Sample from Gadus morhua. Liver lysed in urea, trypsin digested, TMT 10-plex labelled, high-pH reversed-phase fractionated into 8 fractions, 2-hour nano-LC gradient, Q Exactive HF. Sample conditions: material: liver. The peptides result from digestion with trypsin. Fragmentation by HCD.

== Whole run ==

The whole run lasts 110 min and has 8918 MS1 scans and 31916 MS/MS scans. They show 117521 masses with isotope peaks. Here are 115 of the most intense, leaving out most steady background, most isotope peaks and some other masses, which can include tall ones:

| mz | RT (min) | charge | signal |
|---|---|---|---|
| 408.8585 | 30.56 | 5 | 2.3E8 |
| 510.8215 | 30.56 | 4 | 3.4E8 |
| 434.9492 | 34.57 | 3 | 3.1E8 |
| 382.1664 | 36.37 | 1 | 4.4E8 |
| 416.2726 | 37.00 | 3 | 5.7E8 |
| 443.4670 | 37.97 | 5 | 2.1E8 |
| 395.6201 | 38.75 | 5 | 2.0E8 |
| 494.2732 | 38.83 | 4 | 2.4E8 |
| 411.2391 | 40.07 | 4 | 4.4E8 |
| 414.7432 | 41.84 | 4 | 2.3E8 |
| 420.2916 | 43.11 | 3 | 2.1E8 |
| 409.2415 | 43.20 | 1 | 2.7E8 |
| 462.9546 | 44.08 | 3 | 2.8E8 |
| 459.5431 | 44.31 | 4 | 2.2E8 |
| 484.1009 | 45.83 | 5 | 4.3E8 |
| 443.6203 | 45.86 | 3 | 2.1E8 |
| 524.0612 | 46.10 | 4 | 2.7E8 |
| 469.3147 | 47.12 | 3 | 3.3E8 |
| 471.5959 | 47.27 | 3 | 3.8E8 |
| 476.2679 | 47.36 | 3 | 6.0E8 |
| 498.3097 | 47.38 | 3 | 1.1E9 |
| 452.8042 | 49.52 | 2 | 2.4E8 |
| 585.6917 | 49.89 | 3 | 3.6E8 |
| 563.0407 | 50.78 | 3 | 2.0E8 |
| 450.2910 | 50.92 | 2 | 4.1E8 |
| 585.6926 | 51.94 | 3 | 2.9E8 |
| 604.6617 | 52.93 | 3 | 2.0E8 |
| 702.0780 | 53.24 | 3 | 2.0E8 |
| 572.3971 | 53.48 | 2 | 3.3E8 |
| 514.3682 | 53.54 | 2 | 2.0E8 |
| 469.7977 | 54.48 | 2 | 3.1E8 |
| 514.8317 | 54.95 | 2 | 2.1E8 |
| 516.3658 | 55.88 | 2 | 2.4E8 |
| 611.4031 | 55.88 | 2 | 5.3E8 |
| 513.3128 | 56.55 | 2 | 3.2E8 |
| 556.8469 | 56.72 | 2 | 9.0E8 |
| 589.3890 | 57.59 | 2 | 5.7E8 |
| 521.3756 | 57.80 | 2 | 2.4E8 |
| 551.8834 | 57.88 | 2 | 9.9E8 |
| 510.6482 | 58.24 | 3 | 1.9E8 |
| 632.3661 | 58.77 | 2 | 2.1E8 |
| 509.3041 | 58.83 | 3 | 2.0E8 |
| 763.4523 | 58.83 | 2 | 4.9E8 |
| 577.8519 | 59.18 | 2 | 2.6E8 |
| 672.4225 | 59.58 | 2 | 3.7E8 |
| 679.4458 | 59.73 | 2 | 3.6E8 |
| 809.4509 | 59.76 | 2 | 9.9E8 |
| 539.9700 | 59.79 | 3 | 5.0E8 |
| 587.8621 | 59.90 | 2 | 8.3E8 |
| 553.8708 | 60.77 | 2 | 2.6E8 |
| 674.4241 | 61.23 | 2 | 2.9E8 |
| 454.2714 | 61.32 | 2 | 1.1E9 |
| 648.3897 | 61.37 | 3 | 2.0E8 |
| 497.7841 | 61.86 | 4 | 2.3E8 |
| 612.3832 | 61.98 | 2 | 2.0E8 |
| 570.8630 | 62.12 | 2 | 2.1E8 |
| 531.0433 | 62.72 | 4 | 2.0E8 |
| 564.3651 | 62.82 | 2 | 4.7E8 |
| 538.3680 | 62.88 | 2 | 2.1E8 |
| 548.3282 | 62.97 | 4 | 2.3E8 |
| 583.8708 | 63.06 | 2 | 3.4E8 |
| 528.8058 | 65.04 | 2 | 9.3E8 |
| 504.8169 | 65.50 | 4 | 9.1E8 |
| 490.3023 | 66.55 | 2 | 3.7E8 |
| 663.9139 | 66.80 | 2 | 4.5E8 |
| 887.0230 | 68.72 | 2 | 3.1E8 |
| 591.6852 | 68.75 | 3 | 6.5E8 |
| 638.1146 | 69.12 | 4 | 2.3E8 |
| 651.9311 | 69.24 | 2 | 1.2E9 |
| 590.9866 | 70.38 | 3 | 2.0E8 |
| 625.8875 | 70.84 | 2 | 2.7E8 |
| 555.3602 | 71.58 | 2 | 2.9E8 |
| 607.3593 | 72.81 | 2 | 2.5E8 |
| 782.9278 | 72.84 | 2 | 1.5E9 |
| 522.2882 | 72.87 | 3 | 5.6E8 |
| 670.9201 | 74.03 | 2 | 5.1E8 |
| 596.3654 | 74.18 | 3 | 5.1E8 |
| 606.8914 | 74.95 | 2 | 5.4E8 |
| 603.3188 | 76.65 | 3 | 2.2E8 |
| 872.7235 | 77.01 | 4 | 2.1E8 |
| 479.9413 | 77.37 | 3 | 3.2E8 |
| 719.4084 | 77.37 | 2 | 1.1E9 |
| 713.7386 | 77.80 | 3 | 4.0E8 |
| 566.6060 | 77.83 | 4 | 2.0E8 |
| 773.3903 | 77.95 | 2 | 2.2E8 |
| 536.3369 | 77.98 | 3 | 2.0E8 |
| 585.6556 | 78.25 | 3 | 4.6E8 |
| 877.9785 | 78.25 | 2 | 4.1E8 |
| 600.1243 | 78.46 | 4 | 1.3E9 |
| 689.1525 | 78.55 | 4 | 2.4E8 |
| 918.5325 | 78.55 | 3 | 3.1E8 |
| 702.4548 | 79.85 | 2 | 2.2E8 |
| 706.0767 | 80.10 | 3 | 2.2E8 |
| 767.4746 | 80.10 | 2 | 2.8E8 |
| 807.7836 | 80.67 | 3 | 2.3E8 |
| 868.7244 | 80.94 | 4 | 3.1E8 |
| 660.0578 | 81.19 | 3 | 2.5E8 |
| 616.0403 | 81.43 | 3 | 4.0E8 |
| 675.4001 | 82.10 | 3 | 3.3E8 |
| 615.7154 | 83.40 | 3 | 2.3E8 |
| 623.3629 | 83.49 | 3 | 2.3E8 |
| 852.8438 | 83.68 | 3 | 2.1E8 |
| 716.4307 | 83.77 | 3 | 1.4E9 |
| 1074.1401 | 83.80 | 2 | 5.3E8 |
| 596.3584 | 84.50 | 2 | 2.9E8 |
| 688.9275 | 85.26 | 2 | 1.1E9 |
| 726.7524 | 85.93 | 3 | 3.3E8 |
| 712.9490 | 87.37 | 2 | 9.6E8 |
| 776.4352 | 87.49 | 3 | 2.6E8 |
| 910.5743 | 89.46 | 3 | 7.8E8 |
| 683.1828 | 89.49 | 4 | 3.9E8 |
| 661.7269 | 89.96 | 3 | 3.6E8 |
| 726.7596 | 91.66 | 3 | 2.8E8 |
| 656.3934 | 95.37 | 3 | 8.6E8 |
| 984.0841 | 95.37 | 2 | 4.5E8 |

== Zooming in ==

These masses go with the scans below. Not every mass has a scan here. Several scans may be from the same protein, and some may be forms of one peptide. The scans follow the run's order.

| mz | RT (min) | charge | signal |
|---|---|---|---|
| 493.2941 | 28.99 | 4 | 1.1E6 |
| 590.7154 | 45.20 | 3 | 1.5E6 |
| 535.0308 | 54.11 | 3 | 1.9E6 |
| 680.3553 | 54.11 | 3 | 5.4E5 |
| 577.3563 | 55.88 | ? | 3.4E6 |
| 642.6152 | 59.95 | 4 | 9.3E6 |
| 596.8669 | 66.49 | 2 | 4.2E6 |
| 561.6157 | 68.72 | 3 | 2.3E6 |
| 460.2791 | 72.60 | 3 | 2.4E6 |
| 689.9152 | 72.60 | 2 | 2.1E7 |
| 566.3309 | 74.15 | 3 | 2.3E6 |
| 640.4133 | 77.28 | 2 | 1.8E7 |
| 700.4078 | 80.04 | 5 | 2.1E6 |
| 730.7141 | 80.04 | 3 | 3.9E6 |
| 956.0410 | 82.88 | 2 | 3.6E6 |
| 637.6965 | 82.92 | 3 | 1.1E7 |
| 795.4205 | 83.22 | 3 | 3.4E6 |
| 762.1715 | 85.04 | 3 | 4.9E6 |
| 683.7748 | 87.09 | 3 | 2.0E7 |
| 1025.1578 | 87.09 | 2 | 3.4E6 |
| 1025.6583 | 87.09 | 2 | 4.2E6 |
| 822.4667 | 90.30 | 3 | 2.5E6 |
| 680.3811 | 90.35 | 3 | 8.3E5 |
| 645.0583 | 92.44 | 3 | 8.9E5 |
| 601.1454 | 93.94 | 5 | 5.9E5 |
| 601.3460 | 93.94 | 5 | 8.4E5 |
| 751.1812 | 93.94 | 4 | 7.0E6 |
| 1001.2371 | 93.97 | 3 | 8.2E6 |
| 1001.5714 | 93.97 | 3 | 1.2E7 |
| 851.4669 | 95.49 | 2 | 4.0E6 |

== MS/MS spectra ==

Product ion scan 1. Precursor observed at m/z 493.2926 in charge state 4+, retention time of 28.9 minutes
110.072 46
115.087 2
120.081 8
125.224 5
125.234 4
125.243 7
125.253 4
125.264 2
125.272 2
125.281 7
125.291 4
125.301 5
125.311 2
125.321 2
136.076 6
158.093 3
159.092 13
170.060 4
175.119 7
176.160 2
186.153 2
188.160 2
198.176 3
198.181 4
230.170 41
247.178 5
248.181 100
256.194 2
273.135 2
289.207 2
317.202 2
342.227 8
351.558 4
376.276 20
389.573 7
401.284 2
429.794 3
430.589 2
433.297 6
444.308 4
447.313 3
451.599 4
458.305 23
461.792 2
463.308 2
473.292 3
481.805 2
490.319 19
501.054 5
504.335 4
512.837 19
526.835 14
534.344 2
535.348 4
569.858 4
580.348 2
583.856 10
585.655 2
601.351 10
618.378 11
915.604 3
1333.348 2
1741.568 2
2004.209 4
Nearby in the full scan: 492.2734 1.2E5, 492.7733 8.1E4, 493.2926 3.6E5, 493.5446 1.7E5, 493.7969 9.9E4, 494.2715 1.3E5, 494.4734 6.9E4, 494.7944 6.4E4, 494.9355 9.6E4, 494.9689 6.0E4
Fragment matches: 376.276 = y1, 490.319 = y2, 618.378 = y3, 401.284 = b3(2+), 429.794 = b4(2+), 915.604 = b5, 458.305 = b5(2+), 526.835 = b6(2+), 351.558 = b6(3+), 583.856 = b7(2+), 389.573 = b7(3+), 451.599 = b8(3+), 473.292 = y2-NH3, 601.351 = y3-NH3, 110.072 = Imm-H, 159.092 = Imm-W, 230.170 = whole tag
Leading candidate: (tmt)-K(tmt)LTGGHNWQNK(tmt) (95%)
Source protein: Si:ch211-200p22.4 (si:ch211-200p22.4, A0A8C5C397)

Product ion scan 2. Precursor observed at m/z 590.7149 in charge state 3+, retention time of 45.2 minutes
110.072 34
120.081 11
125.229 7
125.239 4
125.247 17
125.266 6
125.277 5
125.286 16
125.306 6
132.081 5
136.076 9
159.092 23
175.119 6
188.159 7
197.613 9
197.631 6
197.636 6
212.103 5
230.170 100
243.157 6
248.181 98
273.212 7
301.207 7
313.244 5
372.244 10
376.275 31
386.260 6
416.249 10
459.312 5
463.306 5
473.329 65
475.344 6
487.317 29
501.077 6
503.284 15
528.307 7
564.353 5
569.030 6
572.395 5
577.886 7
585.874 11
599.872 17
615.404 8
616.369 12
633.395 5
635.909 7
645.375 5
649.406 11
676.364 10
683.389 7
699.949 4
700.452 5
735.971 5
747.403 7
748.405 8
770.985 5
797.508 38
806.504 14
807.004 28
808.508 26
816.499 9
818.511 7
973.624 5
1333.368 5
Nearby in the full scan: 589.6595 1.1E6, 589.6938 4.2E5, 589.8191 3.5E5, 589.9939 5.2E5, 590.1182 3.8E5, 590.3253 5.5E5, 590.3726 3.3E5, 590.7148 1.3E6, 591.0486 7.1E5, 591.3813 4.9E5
Fragment matches: 376.275 = y1, 473.329 = y2, 572.395 = y3, 700.452 = y5, 797.508 = y6, 577.886 = y7(2+), 699.949 = y9(2+), 301.207 = b1, 372.244 = b2, 503.284 = b3, 616.369 = b4, 973.624 = b5, 487.317 = b5(2+), 564.353 = b7(2+), 599.872 = b8(2+), 649.406 = b9(2+), 273.212 = a1, 230.170 = whole tag
Leading candidate: (tmt)-AAMLK(tmt)PGAVPK(tmt) (99%)
Source protein: Uncharacterized protein (A0A8C4ZLH8)

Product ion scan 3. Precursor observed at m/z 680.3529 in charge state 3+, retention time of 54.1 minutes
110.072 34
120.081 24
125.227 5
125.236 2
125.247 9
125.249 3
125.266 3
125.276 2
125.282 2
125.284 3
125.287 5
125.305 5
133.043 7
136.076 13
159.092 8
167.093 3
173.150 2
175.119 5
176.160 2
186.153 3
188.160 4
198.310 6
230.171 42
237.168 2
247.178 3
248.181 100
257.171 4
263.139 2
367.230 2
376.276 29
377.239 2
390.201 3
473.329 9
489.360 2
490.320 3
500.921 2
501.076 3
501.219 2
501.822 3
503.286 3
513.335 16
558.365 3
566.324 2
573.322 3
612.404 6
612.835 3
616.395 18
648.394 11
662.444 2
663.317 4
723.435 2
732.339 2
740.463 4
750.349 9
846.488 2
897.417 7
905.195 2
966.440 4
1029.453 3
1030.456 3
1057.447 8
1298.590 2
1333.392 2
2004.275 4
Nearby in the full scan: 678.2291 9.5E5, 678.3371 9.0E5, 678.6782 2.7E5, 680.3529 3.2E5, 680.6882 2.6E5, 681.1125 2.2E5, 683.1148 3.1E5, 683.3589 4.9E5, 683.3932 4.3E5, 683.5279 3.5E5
Fragment matches: 376.276 = y1, 513.335 = y2, 257.171 = y2(2+), 612.404 = y3, 740.463 = y4, 390.201 = b1, 503.286 = b2, 663.317 = b3, 750.349 = b4, 897.417 = b5, 1057.447 = b6, 1298.590 = b8, 723.435 = y4-NH3, 732.339 = b4-H2O, 1029.453 = a6, 110.072 = Imm-H, 120.081 = Imm-F, 133.043 = Imm-C(cam), 230.171 = whole tag, 1030.456 = a6 isotope
Leading candidate: (tmt)-C(cam)IC(cam)SFC(cam)LQQVHK(tmt) as its M+1 isotope (99%)
Source protein: Uncharacterized protein (A0A8C4ZLH8)

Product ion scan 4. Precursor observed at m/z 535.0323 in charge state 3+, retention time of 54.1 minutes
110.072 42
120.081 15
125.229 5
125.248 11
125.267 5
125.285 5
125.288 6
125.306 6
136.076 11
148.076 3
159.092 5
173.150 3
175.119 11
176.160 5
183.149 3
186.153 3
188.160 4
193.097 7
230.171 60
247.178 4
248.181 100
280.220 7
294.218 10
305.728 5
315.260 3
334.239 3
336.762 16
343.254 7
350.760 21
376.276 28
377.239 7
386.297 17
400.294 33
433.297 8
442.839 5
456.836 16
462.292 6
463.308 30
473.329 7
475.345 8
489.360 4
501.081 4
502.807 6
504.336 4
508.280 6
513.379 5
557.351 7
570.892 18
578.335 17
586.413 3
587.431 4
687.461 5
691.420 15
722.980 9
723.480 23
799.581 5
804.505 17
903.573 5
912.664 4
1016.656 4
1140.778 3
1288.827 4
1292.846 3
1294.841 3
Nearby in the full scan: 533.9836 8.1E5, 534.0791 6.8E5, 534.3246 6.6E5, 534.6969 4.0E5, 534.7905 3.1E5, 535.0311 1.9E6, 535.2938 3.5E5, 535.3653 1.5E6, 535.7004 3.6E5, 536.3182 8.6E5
Fragment matches: 376.276 = y1, 463.308 = y2, 578.335 = y3, 691.420 = y4, 804.505 = y5, 903.573 = y6, 1016.656 = y7, 587.431 = b1, 294.218 = b1(2+), 350.760 = b2(2+), 799.581 = b3, 400.294 = b3(2+), 912.664 = b4, 456.836 = b4(2+), 513.379 = b5(2+), 1140.778 = b6, 570.892 = b6(2+), 230.171 = whole tag
Leading candidate: (tmt)-K(tmt)LVLLDSK(tmt) (99%)
Source protein: Uncharacterized protein (A0A8C4ZLH8)

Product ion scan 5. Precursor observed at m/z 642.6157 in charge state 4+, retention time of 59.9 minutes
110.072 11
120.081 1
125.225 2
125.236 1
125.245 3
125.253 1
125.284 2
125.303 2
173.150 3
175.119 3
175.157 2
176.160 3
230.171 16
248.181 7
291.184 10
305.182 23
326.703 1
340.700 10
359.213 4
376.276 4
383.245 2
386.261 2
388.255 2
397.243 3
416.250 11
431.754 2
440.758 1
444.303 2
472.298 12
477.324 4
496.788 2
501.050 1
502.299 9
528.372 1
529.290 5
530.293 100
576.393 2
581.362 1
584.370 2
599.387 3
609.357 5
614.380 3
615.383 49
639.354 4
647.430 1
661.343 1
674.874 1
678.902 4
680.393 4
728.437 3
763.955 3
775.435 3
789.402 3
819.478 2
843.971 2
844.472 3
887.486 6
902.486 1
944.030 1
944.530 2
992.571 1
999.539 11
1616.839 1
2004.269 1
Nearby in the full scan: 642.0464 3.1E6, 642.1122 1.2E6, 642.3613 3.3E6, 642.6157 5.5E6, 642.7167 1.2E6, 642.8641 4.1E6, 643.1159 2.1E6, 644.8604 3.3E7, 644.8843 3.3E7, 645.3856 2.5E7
Fragment matches: 175.119 = y1, 661.343 = y5, 789.402 = y7, 902.486 = y8, 999.539 = y9, 678.902 = y10(2+), 728.437 = y11(2+), 763.955 = y12(2+), 843.971 = y13(2+), 887.486 = y14(2+), 944.030 = y15(2+), 359.213 = b1, 472.298 = b2, 609.357 = b3, 305.182 = b3(2+), 680.393 = b4, 340.700 = b4(2+), 397.243 = b5(2+), 440.758 = b6(2+), 431.754 = b6-H2O(2+), 444.303 = a2, 581.362 = a3, 528.372 = internal AVK(tmt), 110.072 = Imm-H, 230.171 = whole tag, 844.472 = y13(2+) isotope, 944.530 = y15(2+) isotope
Leading candidate: (tmt)-EIHALSC(cam)AVK(tmt)PLGAWTAQR as its M+1 isotope (99%)
Source protein: Acyl-coenzyme A oxidase (ACOX3, A0A8C5A5N6)

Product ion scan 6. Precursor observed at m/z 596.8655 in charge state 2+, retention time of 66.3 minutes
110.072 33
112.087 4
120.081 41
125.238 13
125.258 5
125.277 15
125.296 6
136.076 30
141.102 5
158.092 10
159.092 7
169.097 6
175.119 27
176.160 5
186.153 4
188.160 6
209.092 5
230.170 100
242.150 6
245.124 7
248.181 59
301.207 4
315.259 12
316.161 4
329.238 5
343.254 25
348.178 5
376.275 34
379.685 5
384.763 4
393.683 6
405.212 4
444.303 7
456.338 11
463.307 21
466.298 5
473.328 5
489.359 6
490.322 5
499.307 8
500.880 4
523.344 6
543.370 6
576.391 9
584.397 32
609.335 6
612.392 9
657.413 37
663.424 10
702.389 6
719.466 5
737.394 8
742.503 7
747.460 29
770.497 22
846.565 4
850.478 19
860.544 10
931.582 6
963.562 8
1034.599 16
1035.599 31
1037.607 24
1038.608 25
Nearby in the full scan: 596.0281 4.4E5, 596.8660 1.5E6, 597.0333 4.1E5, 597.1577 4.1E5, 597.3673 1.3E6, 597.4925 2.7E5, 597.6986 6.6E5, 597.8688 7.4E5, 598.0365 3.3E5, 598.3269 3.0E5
Fragment matches: 175.119 = y1, 609.335 = y5, 737.394 = y6, 850.478 = y7, 343.254 = b1, 456.338 = b2, 584.397 = b3, 747.460 = b4, 860.544 = b5, 931.582 = b6, 158.092 = y1-NH3, 245.124 = y2-NH3, 316.161 = y3-NH3, 315.259 = a1, 719.466 = a4, 405.212 = internal IQY, 112.087 = Imm-R-NH3, 136.076 = Imm-Y, 230.170 = whole tag
Leading candidate: (tmt)-LIQYLASR (99%)
Source protein: Si:ch211-200p22.4 (si:ch211-200p22.4, A0A8C5C397)

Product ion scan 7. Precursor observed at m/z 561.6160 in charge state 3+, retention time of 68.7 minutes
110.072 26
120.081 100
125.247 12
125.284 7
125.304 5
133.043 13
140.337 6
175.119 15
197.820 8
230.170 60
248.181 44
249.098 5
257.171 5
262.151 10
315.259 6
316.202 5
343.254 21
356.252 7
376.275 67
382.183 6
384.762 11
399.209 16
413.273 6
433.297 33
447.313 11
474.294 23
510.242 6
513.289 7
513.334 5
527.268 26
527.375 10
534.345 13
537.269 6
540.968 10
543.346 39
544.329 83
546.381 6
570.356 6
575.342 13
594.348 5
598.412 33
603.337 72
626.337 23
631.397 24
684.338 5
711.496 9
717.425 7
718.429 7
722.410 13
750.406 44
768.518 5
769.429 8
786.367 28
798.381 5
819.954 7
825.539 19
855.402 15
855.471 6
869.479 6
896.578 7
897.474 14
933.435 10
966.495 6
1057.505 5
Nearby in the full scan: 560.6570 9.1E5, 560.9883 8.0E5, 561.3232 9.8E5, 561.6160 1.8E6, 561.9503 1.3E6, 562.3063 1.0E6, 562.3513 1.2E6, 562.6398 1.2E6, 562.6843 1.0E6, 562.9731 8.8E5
Fragment matches: 175.119 = y1, 262.151 = y2, 399.209 = y3, 527.268 = y4, 626.337 = y5, 786.367 = y6, 933.435 = y7, 343.254 = b1, 474.294 = b2, 603.337 = b3, 750.406 = b4, 897.474 = b5, 1057.505 = b6, 382.183 = y3-NH3, 510.242 = y4-NH3, 315.259 = a1, 575.342 = a3, 722.410 = a4, 869.479 = a5, 110.072 = Imm-H, 120.081 = Imm-F, 133.043 = Imm-C(cam), 230.170 = whole tag
Leading candidate: (tmt)-LMEFFC(cam)VQHSR (99%)
Source protein: Uncharacterized protein (A0A8C4ZLH8)

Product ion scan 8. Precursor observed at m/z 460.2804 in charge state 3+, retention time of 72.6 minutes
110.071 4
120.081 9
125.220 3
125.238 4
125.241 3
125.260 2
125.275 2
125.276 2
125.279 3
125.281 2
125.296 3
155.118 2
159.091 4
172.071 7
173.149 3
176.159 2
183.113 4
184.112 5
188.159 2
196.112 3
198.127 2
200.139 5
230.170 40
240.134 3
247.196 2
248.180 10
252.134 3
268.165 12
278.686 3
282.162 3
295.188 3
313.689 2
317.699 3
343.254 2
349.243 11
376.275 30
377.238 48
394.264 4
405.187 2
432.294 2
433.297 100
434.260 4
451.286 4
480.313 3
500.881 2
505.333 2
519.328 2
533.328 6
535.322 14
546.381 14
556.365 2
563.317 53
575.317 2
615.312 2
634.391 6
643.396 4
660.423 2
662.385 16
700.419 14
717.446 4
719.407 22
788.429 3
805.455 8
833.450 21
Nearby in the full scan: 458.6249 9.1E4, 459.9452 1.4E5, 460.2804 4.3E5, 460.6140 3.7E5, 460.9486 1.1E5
Fragment matches: 376.275 = y1, 433.297 = y2, 546.381 = y3, 660.423 = y4, 717.446 = y5, 377.238 = b1, 563.317 = b2, 662.385 = b3, 719.407 = b4, 833.450 = b5, 643.396 = y4-NH3, 700.419 = y5-NH3, 349.243 = a1, 535.322 = a2, 634.391 = a3, 805.455 = a5, 172.071 = internal GN, 120.081 = Imm-F, 159.091 = Imm-W, 230.170 = whole tag
Leading candidate: (tmt)-FWVGNLGK(tmt) (99%)
Source protein: Acyl-coenzyme A oxidase (ACOX3, A0A8C5A5N6)

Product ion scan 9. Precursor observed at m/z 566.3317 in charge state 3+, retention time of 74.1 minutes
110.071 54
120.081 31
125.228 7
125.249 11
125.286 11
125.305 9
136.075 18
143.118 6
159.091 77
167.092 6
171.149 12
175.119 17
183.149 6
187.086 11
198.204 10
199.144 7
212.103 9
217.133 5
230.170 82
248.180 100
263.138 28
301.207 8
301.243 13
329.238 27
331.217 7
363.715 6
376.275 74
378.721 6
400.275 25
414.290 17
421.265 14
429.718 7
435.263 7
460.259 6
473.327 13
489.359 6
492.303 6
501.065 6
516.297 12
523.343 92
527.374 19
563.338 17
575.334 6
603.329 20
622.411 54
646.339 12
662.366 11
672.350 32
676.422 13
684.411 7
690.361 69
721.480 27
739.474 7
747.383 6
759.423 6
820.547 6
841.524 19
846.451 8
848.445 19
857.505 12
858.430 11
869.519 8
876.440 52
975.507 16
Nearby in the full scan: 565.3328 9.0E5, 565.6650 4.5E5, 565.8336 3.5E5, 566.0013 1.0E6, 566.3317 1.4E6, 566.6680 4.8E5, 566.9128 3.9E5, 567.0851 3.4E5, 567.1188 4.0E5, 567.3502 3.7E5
Fragment matches: 376.275 = y1, 523.343 = y2, 622.411 = y3, 721.480 = y4, 820.547 = y5, 331.217 = b1, 516.297 = b3, 603.329 = b4, 690.361 = b5, 876.440 = b6, 975.507 = b7, 672.350 = b5-H2O, 858.430 = b6-H2O, 575.334 = a4, 662.366 = a5, 848.445 = a6, 171.149 = internal VV-CO, 199.144 = internal VV, 120.081 = Imm-F, 159.091 = Imm-W, 230.170 = whole tag
Leading candidate: (tmt)-TANSSWVVVFK(tmt) as its M+1 isotope (99%)
Source protein: Si:ch211-200p22.4 (si:ch211-200p22.4, A0A8C5C397)

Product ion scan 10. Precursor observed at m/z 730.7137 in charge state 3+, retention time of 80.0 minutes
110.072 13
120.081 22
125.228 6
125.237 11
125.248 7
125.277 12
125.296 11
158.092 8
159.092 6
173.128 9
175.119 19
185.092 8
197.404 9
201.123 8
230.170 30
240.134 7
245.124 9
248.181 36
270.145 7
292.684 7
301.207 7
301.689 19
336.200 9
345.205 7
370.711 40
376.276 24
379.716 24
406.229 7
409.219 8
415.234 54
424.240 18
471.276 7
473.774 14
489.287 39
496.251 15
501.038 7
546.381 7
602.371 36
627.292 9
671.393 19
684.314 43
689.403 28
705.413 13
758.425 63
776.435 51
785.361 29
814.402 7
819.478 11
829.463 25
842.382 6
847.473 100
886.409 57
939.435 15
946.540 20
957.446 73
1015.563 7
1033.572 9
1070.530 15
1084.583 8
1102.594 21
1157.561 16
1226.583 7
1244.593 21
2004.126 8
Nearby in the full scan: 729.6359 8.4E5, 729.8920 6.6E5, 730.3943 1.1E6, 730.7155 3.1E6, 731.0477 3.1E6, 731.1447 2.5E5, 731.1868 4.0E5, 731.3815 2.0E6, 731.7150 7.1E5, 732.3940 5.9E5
Fragment matches: 175.119 = y1, 409.219 = y3, 496.251 = y4, 627.292 = y5, 684.314 = y6, 785.361 = y7, 886.409 = y8, 957.446 = y9, 1070.530 = y10, 1157.561 = y11, 1244.593 = y12, 301.207 = b1, 489.287 = b3, 602.371 = b4, 689.403 = b5, 776.435 = b6, 847.473 = b7, 946.540 = b8, 1033.572 = b9, 158.092 = y1-NH3, 245.124 = y2-NH3, 939.435 = y9-H2O, 1226.583 = y12-H2O, 471.276 = b3-H2O, 671.393 = b5-H2O, 758.425 = b6-H2O, 829.463 = b7-H2O, 1015.563 = b9-H2O, 1102.594 = b10-H2O, 819.478 = a7, 173.128 = internal LS-CO, 201.123 = internal LS, 120.081 = Imm-F, 230.170 = whole tag
Leading candidate: (tmt)-ASTLSSAVSSLATTGMSFSR (99%)
Source protein: Si:ch211-200p22.4 (si:ch211-200p22.4, A0A8C5C397)

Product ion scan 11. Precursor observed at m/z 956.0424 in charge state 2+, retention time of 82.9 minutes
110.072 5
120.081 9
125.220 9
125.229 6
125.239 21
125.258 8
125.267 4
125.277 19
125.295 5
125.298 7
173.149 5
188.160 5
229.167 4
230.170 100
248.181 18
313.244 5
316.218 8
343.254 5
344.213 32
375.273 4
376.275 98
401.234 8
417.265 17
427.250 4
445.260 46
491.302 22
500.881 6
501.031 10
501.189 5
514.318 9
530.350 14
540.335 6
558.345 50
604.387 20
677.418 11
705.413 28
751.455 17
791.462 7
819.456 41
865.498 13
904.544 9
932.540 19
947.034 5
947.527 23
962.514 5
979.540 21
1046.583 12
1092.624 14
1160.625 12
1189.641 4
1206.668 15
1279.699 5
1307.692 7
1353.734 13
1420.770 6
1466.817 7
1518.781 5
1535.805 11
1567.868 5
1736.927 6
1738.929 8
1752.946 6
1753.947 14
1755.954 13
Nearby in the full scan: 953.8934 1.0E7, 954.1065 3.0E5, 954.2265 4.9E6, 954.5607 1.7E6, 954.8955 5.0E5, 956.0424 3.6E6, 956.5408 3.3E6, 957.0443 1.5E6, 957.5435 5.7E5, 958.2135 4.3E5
Fragment matches: 376.275 = y1, 491.302 = y2, 604.387 = y3, 751.455 = y4, 865.498 = y5, 979.540 = y6, 1092.624 = y7, 1206.668 = y8, 1353.734 = y9, 1466.817 = y10, 1567.868 = y11, 344.213 = b1, 445.260 = b2, 558.345 = b3, 705.413 = b4, 819.456 = b5, 932.540 = b6, 1046.583 = b7, 1160.625 = b8, 1307.692 = b9, 1420.770 = b10, 1535.805 = b11, 962.514 = y6-NH3, 1189.641 = y8-NH3, 427.250 = b2-H2O, 540.335 = b3-H2O, 1518.781 = b11-NH3, 316.218 = a1, 417.265 = a2, 530.350 = a3, 677.418 = a4, 791.462 = a5, 904.544 = a6, 1279.699 = a9, 947.034 = precursor-H2O(2+), 947.527 = precursor-NH3(2+), 120.081 = Imm-F, 230.170 = whole tag
Leading candidate: (tmt)-NTLFNLNNFLDK(tmt) (99%)
Source protein: Si:ch211-200p22.4 (si:ch211-200p22.4, A0A8C5C397)

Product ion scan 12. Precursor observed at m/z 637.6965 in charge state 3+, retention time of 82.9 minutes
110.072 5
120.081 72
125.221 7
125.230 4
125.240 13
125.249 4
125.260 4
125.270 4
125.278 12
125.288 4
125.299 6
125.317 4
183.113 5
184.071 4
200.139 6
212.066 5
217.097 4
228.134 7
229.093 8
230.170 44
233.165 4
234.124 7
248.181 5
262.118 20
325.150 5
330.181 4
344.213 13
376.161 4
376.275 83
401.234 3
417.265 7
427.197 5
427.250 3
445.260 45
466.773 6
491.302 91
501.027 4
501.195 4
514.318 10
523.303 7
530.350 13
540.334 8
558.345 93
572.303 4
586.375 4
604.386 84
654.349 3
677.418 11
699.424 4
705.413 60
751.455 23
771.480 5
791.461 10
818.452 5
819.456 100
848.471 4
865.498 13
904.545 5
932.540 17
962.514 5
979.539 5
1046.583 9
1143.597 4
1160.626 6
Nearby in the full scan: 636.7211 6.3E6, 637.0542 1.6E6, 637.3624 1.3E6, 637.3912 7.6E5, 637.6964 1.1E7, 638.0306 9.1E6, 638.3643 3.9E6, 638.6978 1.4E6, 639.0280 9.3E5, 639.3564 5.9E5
The same neutral mass as scan 11, at another charge and at about the same time. Recurring here: that scan's b7, b8, y1, y2, y3, y4, y5 and y6.
Fragment matches: 376.275 = y1, 491.302 = y2, 604.386 = y3, 751.455 = y4, 865.498 = y5, 979.539 = y6, 344.213 = b1, 445.260 = b2, 558.345 = b3, 705.413 = b4, 819.456 = b5, 932.540 = b6, 1046.583 = b7, 1160.626 = b8, 586.375 = y3-H2O, 848.471 = y5-NH3, 962.514 = y6-NH3, 427.250 = b2-H2O, 540.334 = b3-H2O, 1143.597 = b8-NH3, 417.265 = a2, 530.350 = a3, 677.418 = a4, 791.461 = a5, 904.545 = a6, 200.139 = internal NL-CO, 228.134 = internal NL, 229.093 = internal NN, 234.124 = internal FN-CO, 262.118 = internal FN, 376.161 = internal NNF, 120.081 = Imm-F, 230.170 = whole tag
Leading candidate: (tmt)-NTLFNLNNFLDK(tmt) (99%)
Source protein: Si:ch211-200p22.4 (si:ch211-200p22.4, A0A8C5C397)

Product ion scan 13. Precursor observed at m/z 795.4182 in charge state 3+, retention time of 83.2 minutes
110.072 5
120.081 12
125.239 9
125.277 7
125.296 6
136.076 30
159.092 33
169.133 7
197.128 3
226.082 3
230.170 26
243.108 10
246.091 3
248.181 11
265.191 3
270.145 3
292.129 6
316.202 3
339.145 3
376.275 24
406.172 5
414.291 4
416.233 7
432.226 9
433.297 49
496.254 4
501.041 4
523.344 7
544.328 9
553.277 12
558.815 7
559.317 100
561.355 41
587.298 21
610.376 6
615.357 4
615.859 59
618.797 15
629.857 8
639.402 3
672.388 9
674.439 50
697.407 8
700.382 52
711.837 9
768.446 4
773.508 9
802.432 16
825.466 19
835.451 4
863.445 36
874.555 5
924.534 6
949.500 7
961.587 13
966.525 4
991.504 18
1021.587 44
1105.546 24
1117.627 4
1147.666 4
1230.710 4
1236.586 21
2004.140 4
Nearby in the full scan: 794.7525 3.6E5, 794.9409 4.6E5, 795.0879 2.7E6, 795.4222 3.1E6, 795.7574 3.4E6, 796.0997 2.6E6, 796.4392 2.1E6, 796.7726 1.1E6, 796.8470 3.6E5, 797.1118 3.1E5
Fragment matches: 376.275 = y1, 433.297 = y2, 561.355 = y3, 674.439 = y4, 773.508 = y5, 874.555 = y6, 961.587 = y7, 1147.666 = y8, 416.233 = b2, 587.298 = b4, 700.382 = b5, 863.445 = b6, 991.504 = b7, 1105.546 = b8, 1236.586 = b9, 544.328 = y3-NH3, 672.388 = a5, 835.451 = a6, 243.108 = internal QN, 246.091 = internal NM, 292.129 = internal YQ, 406.172 = internal YQN, 136.076 = Imm-Y, 159.092 = Imm-W, 230.170 = whole tag
Leading candidate: (tmt)-ADGNLYQNMWSTVLQGK(tmt) as its M+1 isotope (99%)
Source protein: Acyl-coenzyme A oxidase (ACOX3, A0A8C5A5N6)

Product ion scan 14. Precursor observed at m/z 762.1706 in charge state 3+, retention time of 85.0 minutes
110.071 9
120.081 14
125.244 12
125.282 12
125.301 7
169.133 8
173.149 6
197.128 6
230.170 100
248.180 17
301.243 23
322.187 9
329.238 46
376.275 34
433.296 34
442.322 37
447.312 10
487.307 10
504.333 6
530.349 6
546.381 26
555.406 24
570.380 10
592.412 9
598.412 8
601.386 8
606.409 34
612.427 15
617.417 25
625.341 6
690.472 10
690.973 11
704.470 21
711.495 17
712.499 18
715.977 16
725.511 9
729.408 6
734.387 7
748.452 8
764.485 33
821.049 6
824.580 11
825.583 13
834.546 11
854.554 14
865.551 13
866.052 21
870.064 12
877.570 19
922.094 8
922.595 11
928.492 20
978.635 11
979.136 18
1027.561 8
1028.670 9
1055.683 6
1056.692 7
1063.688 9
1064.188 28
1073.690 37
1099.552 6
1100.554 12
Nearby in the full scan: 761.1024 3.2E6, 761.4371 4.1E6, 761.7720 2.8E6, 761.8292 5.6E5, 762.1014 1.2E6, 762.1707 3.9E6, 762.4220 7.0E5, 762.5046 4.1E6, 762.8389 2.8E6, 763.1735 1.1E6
Fragment matches: 376.275 = y1, 433.296 = y2, 546.381 = y3, 617.417 = y4, 764.485 = y5, 877.570 = y6, 1073.690 = y8, 715.977 = y9(2+), 865.551 = y12(2+), 922.094 = y13(2+), 978.635 = y14(2+), 329.238 = b1, 442.322 = b2, 555.406 = b3, 612.427 = b4, 725.511 = b5, 854.554 = b6, 606.409 = b7(2+), 704.470 = b9(2+), 834.546 = b11(2+), 870.064 = b12(2+), 301.243 = a1, 169.133 = internal PV-CO, 197.128 = internal PV, 487.307 = internal EK(tmt), 120.081 = Imm-F, 230.170 = whole tag, 866.052 = y12(2+) isotope, 922.595 = y13(2+) isotope, 979.136 = y14(2+) isotope
Leading candidate: (tmt)-VLIGLEK(tmt)PVLFALGK(tmt) (99%)
Source protein: Phospholysine phosphohistidine inorganic pyrophosphate phosphatase (LHPP, A0A8C5F8Z3)

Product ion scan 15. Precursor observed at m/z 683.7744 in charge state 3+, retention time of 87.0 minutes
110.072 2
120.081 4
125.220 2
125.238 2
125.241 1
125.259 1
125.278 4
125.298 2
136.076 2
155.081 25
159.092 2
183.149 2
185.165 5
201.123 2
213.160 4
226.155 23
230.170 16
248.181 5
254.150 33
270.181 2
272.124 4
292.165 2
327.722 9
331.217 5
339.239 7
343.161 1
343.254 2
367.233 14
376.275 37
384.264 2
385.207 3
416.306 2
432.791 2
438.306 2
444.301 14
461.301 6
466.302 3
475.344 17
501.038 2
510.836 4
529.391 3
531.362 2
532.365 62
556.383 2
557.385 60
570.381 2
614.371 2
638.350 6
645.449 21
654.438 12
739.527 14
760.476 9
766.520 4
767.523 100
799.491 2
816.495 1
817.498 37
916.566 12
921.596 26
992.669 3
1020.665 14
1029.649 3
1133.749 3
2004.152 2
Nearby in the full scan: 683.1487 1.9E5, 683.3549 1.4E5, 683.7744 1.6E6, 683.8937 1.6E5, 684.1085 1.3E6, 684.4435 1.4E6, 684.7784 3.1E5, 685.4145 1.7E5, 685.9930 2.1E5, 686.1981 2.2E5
Fragment matches: 376.275 = y1, 475.344 = y2, 532.365 = y3, 645.449 = y4, 760.476 = y5, 817.498 = y6, 916.566 = y7, 1029.649 = y8, 331.217 = b1, 444.301 = b2, 557.385 = b3, 654.438 = b4, 767.523 = b5, 921.596 = b7, 1020.665 = b8, 1133.749 = b9, 799.491 = y6-H2O, 416.306 = a2, 529.391 = a3, 739.527 = a5, 992.669 = a8, 155.081 = internal PG, 185.165 = internal VL-CO, 213.160 = internal VL, 254.150 = internal PGV, 270.181 = internal GVL, 272.124 = internal VGD, 343.161 = internal GDIG, 367.233 = internal IPGV, 385.207 = internal LVGD, 466.302 = internal PGVLV, 230.170 = whole tag
Leading candidate: (tmt)-TLLPIPGVLVGDIGVK(tmt) (99%)
Source protein: Acyl-coenzyme A oxidase (ACOX3, A0A8C5A5N6)

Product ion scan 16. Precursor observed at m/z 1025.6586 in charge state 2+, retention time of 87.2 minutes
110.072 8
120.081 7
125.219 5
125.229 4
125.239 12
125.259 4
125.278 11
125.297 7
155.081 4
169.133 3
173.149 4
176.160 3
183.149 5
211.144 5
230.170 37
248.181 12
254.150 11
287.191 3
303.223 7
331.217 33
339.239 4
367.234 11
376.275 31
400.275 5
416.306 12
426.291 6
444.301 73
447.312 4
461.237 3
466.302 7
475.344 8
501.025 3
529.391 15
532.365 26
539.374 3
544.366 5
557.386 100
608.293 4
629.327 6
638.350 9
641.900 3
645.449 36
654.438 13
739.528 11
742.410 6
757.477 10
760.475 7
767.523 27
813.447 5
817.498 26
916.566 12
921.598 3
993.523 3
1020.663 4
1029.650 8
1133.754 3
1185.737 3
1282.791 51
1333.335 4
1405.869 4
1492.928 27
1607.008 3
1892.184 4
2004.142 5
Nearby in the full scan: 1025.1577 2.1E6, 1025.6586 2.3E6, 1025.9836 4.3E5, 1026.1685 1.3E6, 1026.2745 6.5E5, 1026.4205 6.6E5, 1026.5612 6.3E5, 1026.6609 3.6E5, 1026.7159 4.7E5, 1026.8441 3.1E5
Fragment matches: 376.275 = y1, 475.344 = y2, 532.365 = y3, 645.449 = y4, 760.475 = y5, 817.498 = y6, 916.566 = y7, 1029.650 = y8, 1185.737 = y10, 1282.791 = y11, 641.900 = y11(2+), 1492.928 = y13, 331.217 = b1, 444.301 = b2, 557.386 = b3, 654.438 = b4, 767.523 = b5, 921.598 = b7, 1020.663 = b8, 1133.754 = b9, 426.291 = b2-H2O, 539.374 = b3-H2O, 303.223 = a1, 416.306 = a2, 529.391 = a3, 739.528 = a5, 155.081 = internal PG, 183.149 = internal LP-CO, 211.144 = internal LP, 254.150 = internal PGV, 367.234 = internal IPGV, 466.302 = internal PGVLV, 230.170 = whole tag
Leading candidate: (tmt)-TLLPIPGVLVGDIGVK(tmt) as its M+1 isotope (99%)
Source protein: Acyl-coenzyme A oxidase (ACOX3, A0A8C5A5N6)

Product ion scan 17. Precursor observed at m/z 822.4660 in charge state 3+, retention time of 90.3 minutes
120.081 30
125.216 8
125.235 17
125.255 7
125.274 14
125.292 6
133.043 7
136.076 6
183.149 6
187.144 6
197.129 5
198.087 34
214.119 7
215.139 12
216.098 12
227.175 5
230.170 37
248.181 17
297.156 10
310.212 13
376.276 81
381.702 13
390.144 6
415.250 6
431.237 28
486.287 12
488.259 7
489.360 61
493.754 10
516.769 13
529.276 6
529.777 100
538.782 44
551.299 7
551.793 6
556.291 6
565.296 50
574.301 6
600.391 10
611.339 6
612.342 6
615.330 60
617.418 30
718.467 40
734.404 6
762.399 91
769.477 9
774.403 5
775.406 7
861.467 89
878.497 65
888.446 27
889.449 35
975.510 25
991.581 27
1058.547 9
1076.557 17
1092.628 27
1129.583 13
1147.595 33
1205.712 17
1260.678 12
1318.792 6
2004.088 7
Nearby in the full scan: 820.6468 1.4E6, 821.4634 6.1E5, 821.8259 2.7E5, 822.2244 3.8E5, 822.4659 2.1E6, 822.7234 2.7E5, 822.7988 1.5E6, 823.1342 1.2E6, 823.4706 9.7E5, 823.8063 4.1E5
Fragment matches: 376.276 = y1, 489.360 = y2, 617.418 = y3, 718.467 = y4, 878.497 = y5, 991.581 = y6, 1092.628 = y7, 1205.712 = y8, 1318.792 = y9, 415.250 = b2, 486.287 = b3, 615.330 = b4, 762.399 = b5, 861.467 = b6, 975.510 = b7, 1076.557 = b8, 1147.595 = b9, 1260.678 = b10, 600.391 = y3-NH3, 431.237 = y5-NH3(2+), 1058.547 = b8-H2O, 1129.583 = b9-H2O, 734.404 = a5, 187.144 = internal LT-CO, 197.129 = internal LT-H2O, 198.087 = internal NT-H2O, 214.119 = internal VN, 215.139 = internal LT, 216.098 = internal NT, 227.175 = internal IL, 390.144 = internal C(cam)TQ, 120.081 = Imm-F, 133.043 = Imm-C(cam), 230.170 = whole tag
Leading candidate: (tmt)-NAAEFVNTAILTLC(cam)TQLK(tmt) (99%)
Source protein: Acyl-coenzyme A oxidase (ACOX3, A0A8C5A5N6)

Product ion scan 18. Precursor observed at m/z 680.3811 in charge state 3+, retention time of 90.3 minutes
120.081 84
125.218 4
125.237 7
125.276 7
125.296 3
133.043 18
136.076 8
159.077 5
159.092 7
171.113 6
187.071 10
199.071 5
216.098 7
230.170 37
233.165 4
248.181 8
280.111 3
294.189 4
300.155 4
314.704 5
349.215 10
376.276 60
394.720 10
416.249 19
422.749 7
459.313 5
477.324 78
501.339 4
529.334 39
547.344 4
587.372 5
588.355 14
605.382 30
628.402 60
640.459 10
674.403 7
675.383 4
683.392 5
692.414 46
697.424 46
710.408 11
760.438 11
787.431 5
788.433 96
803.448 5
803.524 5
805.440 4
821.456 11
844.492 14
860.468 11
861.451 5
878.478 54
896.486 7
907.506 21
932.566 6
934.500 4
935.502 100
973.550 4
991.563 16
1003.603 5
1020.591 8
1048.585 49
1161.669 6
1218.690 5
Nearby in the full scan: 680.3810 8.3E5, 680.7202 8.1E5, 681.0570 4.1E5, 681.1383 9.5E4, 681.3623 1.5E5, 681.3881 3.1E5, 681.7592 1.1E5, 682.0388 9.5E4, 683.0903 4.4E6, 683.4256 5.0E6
Fragment matches: 376.276 = y1, 477.324 = y2, 605.382 = y3, 692.414 = y4, 821.456 = y5, 878.478 = y6, 991.563 = y7, 416.249 = b1, 529.334 = b2, 628.402 = b3, 788.433 = b4, 935.502 = b5, 1048.585 = b6, 1161.669 = b7, 1218.690 = b8, 459.313 = y2-H2O, 587.372 = y3-H2O, 588.355 = y3-NH3, 294.189 = y3-H2O(2+), 674.403 = y4-H2O, 675.383 = y4-NH3, 803.448 = y5-H2O, 860.468 = y6-H2O, 861.451 = y6-NH3, 973.550 = y7-H2O, 501.339 = a2, 760.438 = a4, 907.506 = a5, 1020.591 = a6, 159.077 = internal GE-CO, 171.113 = internal LG, 187.071 = internal GE, 216.098 = internal SQ, 300.155 = internal LGE, 120.081 = Imm-F, 133.043 = Imm-C(cam), 159.092 = Imm-W, 230.170 = whole tag
Leading candidate: (tmt)-WLVC(cam)FLLGESQTK(tmt) (90%)
Source protein: Acyl-coenzyme A oxidase (ACOX3, A0A8C5A5N6)

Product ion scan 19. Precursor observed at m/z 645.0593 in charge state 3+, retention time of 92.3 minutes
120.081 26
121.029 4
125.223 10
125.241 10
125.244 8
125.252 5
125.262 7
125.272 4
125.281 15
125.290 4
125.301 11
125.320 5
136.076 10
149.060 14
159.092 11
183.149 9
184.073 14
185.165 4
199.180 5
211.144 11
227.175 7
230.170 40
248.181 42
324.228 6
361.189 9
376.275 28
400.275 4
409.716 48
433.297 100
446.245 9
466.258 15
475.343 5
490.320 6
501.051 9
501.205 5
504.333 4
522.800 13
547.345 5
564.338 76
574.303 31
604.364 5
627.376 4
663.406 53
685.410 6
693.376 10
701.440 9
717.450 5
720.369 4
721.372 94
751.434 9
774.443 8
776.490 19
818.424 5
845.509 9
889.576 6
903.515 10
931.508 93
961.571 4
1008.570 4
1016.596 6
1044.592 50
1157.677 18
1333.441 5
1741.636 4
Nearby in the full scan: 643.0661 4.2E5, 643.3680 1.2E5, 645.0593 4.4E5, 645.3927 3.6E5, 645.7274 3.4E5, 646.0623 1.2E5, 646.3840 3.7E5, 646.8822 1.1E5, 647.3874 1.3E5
Fragment matches: 376.275 = y1, 433.297 = y2, 564.338 = y3, 663.406 = y4, 776.490 = y5, 889.576 = y6, 446.245 = b2, 574.303 = b3, 721.372 = b4, 818.424 = b5, 931.508 = b6, 1044.592 = b7, 1157.677 = b8, 693.376 = a4, 903.515 = a6, 1016.596 = a7, 183.149 = internal PL-CO, 199.180 = internal LL-CO, 211.144 = internal PL, 227.175 = internal LL, 324.228 = internal PLL, 120.081 = Imm-F, 230.170 = whole tag
Leading candidate: (tmt)-TDQFPLLLIVMGK(tmt) (99%)
Source protein: Fas (TNFRSF6) associated factor 1 (FAF1, A0A8C5BS83)
Apparently also in the isolation window: (tmt)-FNLLQYILPEVK(tmt) [z=3] - 475.343 = y2, 604.364 = b3, 701.440 = y4, 717.450 = b4, 845.509 = b5, 1008.570 = b6

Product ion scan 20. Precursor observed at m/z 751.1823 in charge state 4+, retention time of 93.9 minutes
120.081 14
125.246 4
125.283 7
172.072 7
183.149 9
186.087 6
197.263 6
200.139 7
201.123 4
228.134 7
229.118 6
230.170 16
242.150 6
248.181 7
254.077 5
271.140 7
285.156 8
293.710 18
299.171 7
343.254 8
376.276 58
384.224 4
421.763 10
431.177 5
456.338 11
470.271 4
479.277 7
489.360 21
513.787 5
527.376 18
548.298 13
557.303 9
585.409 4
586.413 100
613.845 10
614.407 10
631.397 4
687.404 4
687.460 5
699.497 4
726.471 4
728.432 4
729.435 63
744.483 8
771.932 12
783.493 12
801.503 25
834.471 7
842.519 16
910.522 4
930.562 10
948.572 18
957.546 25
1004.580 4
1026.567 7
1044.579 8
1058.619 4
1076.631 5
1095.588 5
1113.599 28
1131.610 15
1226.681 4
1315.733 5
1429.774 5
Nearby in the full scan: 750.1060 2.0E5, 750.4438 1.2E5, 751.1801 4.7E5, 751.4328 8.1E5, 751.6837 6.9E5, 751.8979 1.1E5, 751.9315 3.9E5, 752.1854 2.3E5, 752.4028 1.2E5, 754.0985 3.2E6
Fragment matches: 376.276 = y1, 489.360 = y2, 586.413 = y3, 293.710 = y3(2+), 687.460 = y4, 744.483 = y5, 801.503 = y6, 948.572 = y7, 1076.631 = y8, 343.254 = b1, 456.338 = b2, 527.376 = b3, 614.407 = b4, 729.435 = b5, 842.519 = b6, 957.546 = b7, 1044.579 = b8, 1131.610 = b9, 1315.733 = b11, 1429.774 = b12, 726.471 = y5-H2O, 783.493 = y6-H2O, 930.562 = y7-H2O, 1058.619 = y8-H2O, 1026.567 = b8-H2O, 1113.599 = b9-H2O, 1226.681 = b10-H2O, 172.072 = internal GN, 186.087 = internal AN, 200.139 = internal NL-CO, 201.123 = internal SL, 228.134 = internal NL, 229.118 = internal DL, 242.150 = internal LQ, 271.140 = internal VGN, 285.156 = internal GNL, 299.171 = internal LAN, 384.224 = internal NLVG, 431.177 = internal SDLD, 120.081 = Imm-F, 230.170 = whole tag
Leading candidate: (tmt)-LLASDLDSSLANLVGNLQFGGTPIK(tmt) (99%)
Source protein: Si:ch211-200p22.4 (si:ch211-200p22.4, A0A8C5C397)

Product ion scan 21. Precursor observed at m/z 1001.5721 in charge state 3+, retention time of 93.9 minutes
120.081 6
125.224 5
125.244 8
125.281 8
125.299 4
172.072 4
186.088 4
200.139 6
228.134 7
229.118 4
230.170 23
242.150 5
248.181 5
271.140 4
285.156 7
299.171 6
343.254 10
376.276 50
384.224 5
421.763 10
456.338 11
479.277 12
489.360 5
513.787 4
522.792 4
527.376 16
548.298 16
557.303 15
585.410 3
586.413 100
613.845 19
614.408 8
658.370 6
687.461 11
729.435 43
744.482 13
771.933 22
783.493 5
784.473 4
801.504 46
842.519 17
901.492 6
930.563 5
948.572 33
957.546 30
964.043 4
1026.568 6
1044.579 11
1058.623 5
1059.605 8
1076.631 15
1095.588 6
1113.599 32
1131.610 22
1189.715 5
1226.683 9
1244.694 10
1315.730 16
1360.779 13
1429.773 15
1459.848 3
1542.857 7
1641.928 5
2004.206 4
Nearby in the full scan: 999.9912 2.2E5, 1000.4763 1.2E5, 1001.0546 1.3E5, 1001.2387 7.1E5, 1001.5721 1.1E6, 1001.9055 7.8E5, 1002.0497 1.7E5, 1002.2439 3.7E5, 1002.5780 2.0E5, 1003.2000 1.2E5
Fragment matches: 376.276 = y1, 489.360 = y2, 586.413 = y3, 687.461 = y4, 744.482 = y5, 801.504 = y6, 948.572 = y7, 1076.631 = y8, 1189.715 = y9, 1360.779 = y11, 1459.848 = y12, 343.254 = b1, 456.338 = b2, 527.376 = b3, 614.408 = b4, 729.435 = b5, 842.519 = b6, 957.546 = b7, 1044.579 = b8, 1131.610 = b9, 1244.694 = b10, 1315.730 = b11, 1429.773 = b12, 1542.857 = b13, 1641.928 = b14, 783.493 = y6-H2O, 784.473 = y6-NH3, 930.563 = y7-H2O, 1058.623 = y8-H2O, 1059.605 = y8-NH3, 1026.568 = b8-H2O, 1113.599 = b9-H2O, 1226.683 = b10-H2O, 172.072 = internal GN, 186.088 = internal AN, 200.139 = internal NL-CO, 228.134 = internal NL, 229.118 = internal DL, 242.150 = internal LQ, 271.140 = internal VGN, 285.156 = internal GNL, 299.171 = internal LAN, 384.224 = internal NLVG, 120.081 = Imm-F, 230.170 = whole tag
Leading candidate: (tmt)-LLASDLDSSLANLVGNLQFGGTPIK(tmt) as its M+1 isotope (99%)
Source protein: Si:ch211-200p22.4 (si:ch211-200p22.4, A0A8C5C397)

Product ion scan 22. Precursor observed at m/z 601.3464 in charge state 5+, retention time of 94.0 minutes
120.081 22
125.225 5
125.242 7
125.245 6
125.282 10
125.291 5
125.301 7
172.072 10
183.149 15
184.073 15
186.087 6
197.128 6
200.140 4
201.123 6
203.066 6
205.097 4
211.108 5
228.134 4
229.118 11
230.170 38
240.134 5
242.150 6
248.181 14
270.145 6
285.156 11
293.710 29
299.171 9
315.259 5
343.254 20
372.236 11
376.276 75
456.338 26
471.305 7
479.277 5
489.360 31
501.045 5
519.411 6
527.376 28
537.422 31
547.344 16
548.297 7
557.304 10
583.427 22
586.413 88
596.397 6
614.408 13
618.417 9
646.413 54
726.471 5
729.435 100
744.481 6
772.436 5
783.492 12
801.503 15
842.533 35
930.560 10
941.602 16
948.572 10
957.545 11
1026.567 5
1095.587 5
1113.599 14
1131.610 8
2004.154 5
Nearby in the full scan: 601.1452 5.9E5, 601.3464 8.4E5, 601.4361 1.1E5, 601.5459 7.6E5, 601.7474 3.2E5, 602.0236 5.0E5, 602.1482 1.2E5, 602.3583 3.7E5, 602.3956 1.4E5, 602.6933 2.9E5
Fragment matches: 376.276 = y1, 489.360 = y2, 586.413 = y3, 293.710 = y3(2+), 744.481 = y5, 801.503 = y6, 948.572 = y7, 343.254 = b1, 456.338 = b2, 527.376 = b3, 614.408 = b4, 729.435 = b5, 957.545 = b7, 1131.610 = b9, 726.471 = y5-H2O, 783.492 = y6-H2O, 930.560 = y7-H2O, 596.397 = b4-H2O, 1026.567 = b8-H2O, 1113.599 = b9-H2O, 315.259 = a1, 172.072 = internal GN, 186.087 = internal AN, 200.140 = internal NL-CO, 201.123 = internal SL, 203.066 = internal SD, 205.097 = internal FG, 228.134 = internal NL, 229.118 = internal DL, 242.150 = internal LQ, 285.156 = internal GNL, 299.171 = internal LAN, 120.081 = Imm-F, 230.170 = whole tag
Leading candidate: (tmt)-LLASDLDSSLANLVGNLQFGGTPIK(tmt) as its M+1 isotope (95%)
Source protein: Si:ch211-200p22.4 (si:ch211-200p22.4, A0A8C5C397)

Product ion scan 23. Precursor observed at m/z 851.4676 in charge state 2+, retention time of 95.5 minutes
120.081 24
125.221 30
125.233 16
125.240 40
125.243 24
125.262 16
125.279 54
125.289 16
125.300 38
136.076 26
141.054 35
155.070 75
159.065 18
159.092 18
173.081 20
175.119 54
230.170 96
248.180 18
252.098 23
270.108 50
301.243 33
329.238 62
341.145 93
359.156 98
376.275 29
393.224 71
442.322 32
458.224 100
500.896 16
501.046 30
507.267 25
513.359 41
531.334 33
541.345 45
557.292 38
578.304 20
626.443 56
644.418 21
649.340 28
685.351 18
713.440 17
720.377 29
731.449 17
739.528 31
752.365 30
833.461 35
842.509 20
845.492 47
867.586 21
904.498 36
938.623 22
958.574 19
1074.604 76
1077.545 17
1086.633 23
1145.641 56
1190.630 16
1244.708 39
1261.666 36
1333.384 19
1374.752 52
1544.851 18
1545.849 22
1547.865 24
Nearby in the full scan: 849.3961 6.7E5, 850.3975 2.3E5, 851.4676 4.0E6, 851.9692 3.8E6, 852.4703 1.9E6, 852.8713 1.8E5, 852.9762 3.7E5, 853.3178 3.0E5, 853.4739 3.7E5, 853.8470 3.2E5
Fragment matches: 175.119 = y1, 507.267 = y5, 578.304 = y6, 649.340 = y7, 720.377 = y8, 833.461 = y9, 904.498 = y10, 1074.604 = y12, 1145.641 = y13, 1244.708 = y14, 359.156 = b4, 458.224 = b5, 557.292 = b6, 685.351 = b8, 270.108 = b3-H2O, 341.145 = b4-H2O, 120.081 = Imm-F
Leading candidate: (ac)-ASSAVVAGLALAAAGFAGR (99%)
Source protein: Mitochondrial import inner membrane translocase subunit TIM14 (DNAJC19, A0A8C5AY33)

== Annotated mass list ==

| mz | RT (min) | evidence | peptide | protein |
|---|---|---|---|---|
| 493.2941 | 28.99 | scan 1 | (tmt)-K(tmt)LTGGHNWQNK(tmt) | si:ch211-200p22.4 |
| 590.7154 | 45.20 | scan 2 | (tmt)-AAMLK(tmt)PGAVPK(tmt) | Uncharacterized protein (A0A8C4ZLH8) |
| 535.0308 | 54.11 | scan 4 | (tmt)-K(tmt)LVLLDSK(tmt) | Uncharacterized protein (A0A8C4ZLH8) |
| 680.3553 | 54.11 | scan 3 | (tmt)-C(cam)IC(cam)SFC(cam)LQQVHK(tmt) as its M+1 isotope | Uncharacterized protein (A0A8C4ZLH8) |
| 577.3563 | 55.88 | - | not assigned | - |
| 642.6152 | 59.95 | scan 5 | (tmt)-EIHALSC(cam)AVK(tmt)PLGAWTAQR as its M+1 isotope | ACOX3 |
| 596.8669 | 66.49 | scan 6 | (tmt)-LIQYLASR | si:ch211-200p22.4 |
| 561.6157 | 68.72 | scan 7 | (tmt)-LMEFFC(cam)VQHSR | Uncharacterized protein (A0A8C4ZLH8) |
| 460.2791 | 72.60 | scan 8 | (tmt)-FWVGNLGK(tmt) | ACOX3 |
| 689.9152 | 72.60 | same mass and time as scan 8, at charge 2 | (tmt)-FWVGNLGK(tmt) | ACOX3 |
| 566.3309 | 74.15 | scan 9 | (tmt)-TANSSWVVVFK(tmt) as its M+1 isotope | si:ch211-200p22.4 |
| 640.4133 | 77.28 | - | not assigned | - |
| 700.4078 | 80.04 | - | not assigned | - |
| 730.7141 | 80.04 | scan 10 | (tmt)-ASTLSSAVSSLATTGMSFSR | si:ch211-200p22.4 |
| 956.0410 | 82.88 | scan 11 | (tmt)-NTLFNLNNFLDK(tmt) | si:ch211-200p22.4 |
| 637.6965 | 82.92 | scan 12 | (tmt)-NTLFNLNNFLDK(tmt) | si:ch211-200p22.4 |
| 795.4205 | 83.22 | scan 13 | (tmt)-ADGNLYQNMWSTVLQGK(tmt) as its M+1 isotope | ACOX3 |
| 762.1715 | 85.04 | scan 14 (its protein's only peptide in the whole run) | (tmt)-VLIGLEK(tmt)PVLFALGK(tmt) | LHPP (rests on one peptide) |
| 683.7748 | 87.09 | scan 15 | (tmt)-TLLPIPGVLVGDIGVK(tmt) | ACOX3 |
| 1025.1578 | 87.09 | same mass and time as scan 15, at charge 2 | (tmt)-TLLPIPGVLVGDIGVK(tmt) | ACOX3 |
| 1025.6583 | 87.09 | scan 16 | (tmt)-TLLPIPGVLVGDIGVK(tmt) as its M+1 isotope | ACOX3 |
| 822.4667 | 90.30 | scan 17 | (tmt)-NAAEFVNTAILTLC(cam)TQLK(tmt) | ACOX3 |
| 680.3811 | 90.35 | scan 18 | (tmt)-WLVC(cam)FLLGESQTK(tmt) | ACOX3 |
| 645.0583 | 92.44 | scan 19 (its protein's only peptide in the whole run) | (tmt)-TDQFPLLLIVMGK(tmt) | FAF1 (rests on one peptide) |
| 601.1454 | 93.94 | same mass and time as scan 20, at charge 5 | (tmt)-LLASDLDSSLANLVGNLQFGGTPIK(tmt) | si:ch211-200p22.4 |
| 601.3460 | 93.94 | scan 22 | (tmt)-LLASDLDSSLANLVGNLQFGGTPIK(tmt) as its M+1 isotope | si:ch211-200p22.4 |
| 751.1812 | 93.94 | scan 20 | (tmt)-LLASDLDSSLANLVGNLQFGGTPIK(tmt) | si:ch211-200p22.4 |
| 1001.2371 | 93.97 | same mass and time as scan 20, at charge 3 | (tmt)-LLASDLDSSLANLVGNLQFGGTPIK(tmt) | si:ch211-200p22.4 |
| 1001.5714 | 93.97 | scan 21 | (tmt)-LLASDLDSSLANLVGNLQFGGTPIK(tmt) as its M+1 isotope | si:ch211-200p22.4 |
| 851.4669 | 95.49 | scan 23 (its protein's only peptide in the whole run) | (ac)-ASSAVVAGLALAAAGFAGR | DNAJC19 (rests on one peptide) |

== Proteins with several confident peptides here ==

- Scans 1, 6, 9, 10, 11, 12, 20, 21 and 22: 6 peptides of Si:ch211-200p22.4 (si:ch211-200p22.4, A0A8C5C397). These scans cover residues 67-77, 93-112, 298-317, 488-512 and 530-540 of its 631 residues.
- Scans 2, 3, 4 and 7: 4 peptides of Uncharacterized protein (A0A8C4ZLH8). These scans cover residues 191-213, 234-241 and 389-399 of its 681 residues.
- Scans 5, 8, 13, 15, 16, 17 and 18: 6 peptides of Acyl-coenzyme A oxidase (ACOX3, A0A8C5A5N6). These scans cover residues 227-234, 267-282, 431-449, 552-564, 649-666 and 690-706 of its 732 residues.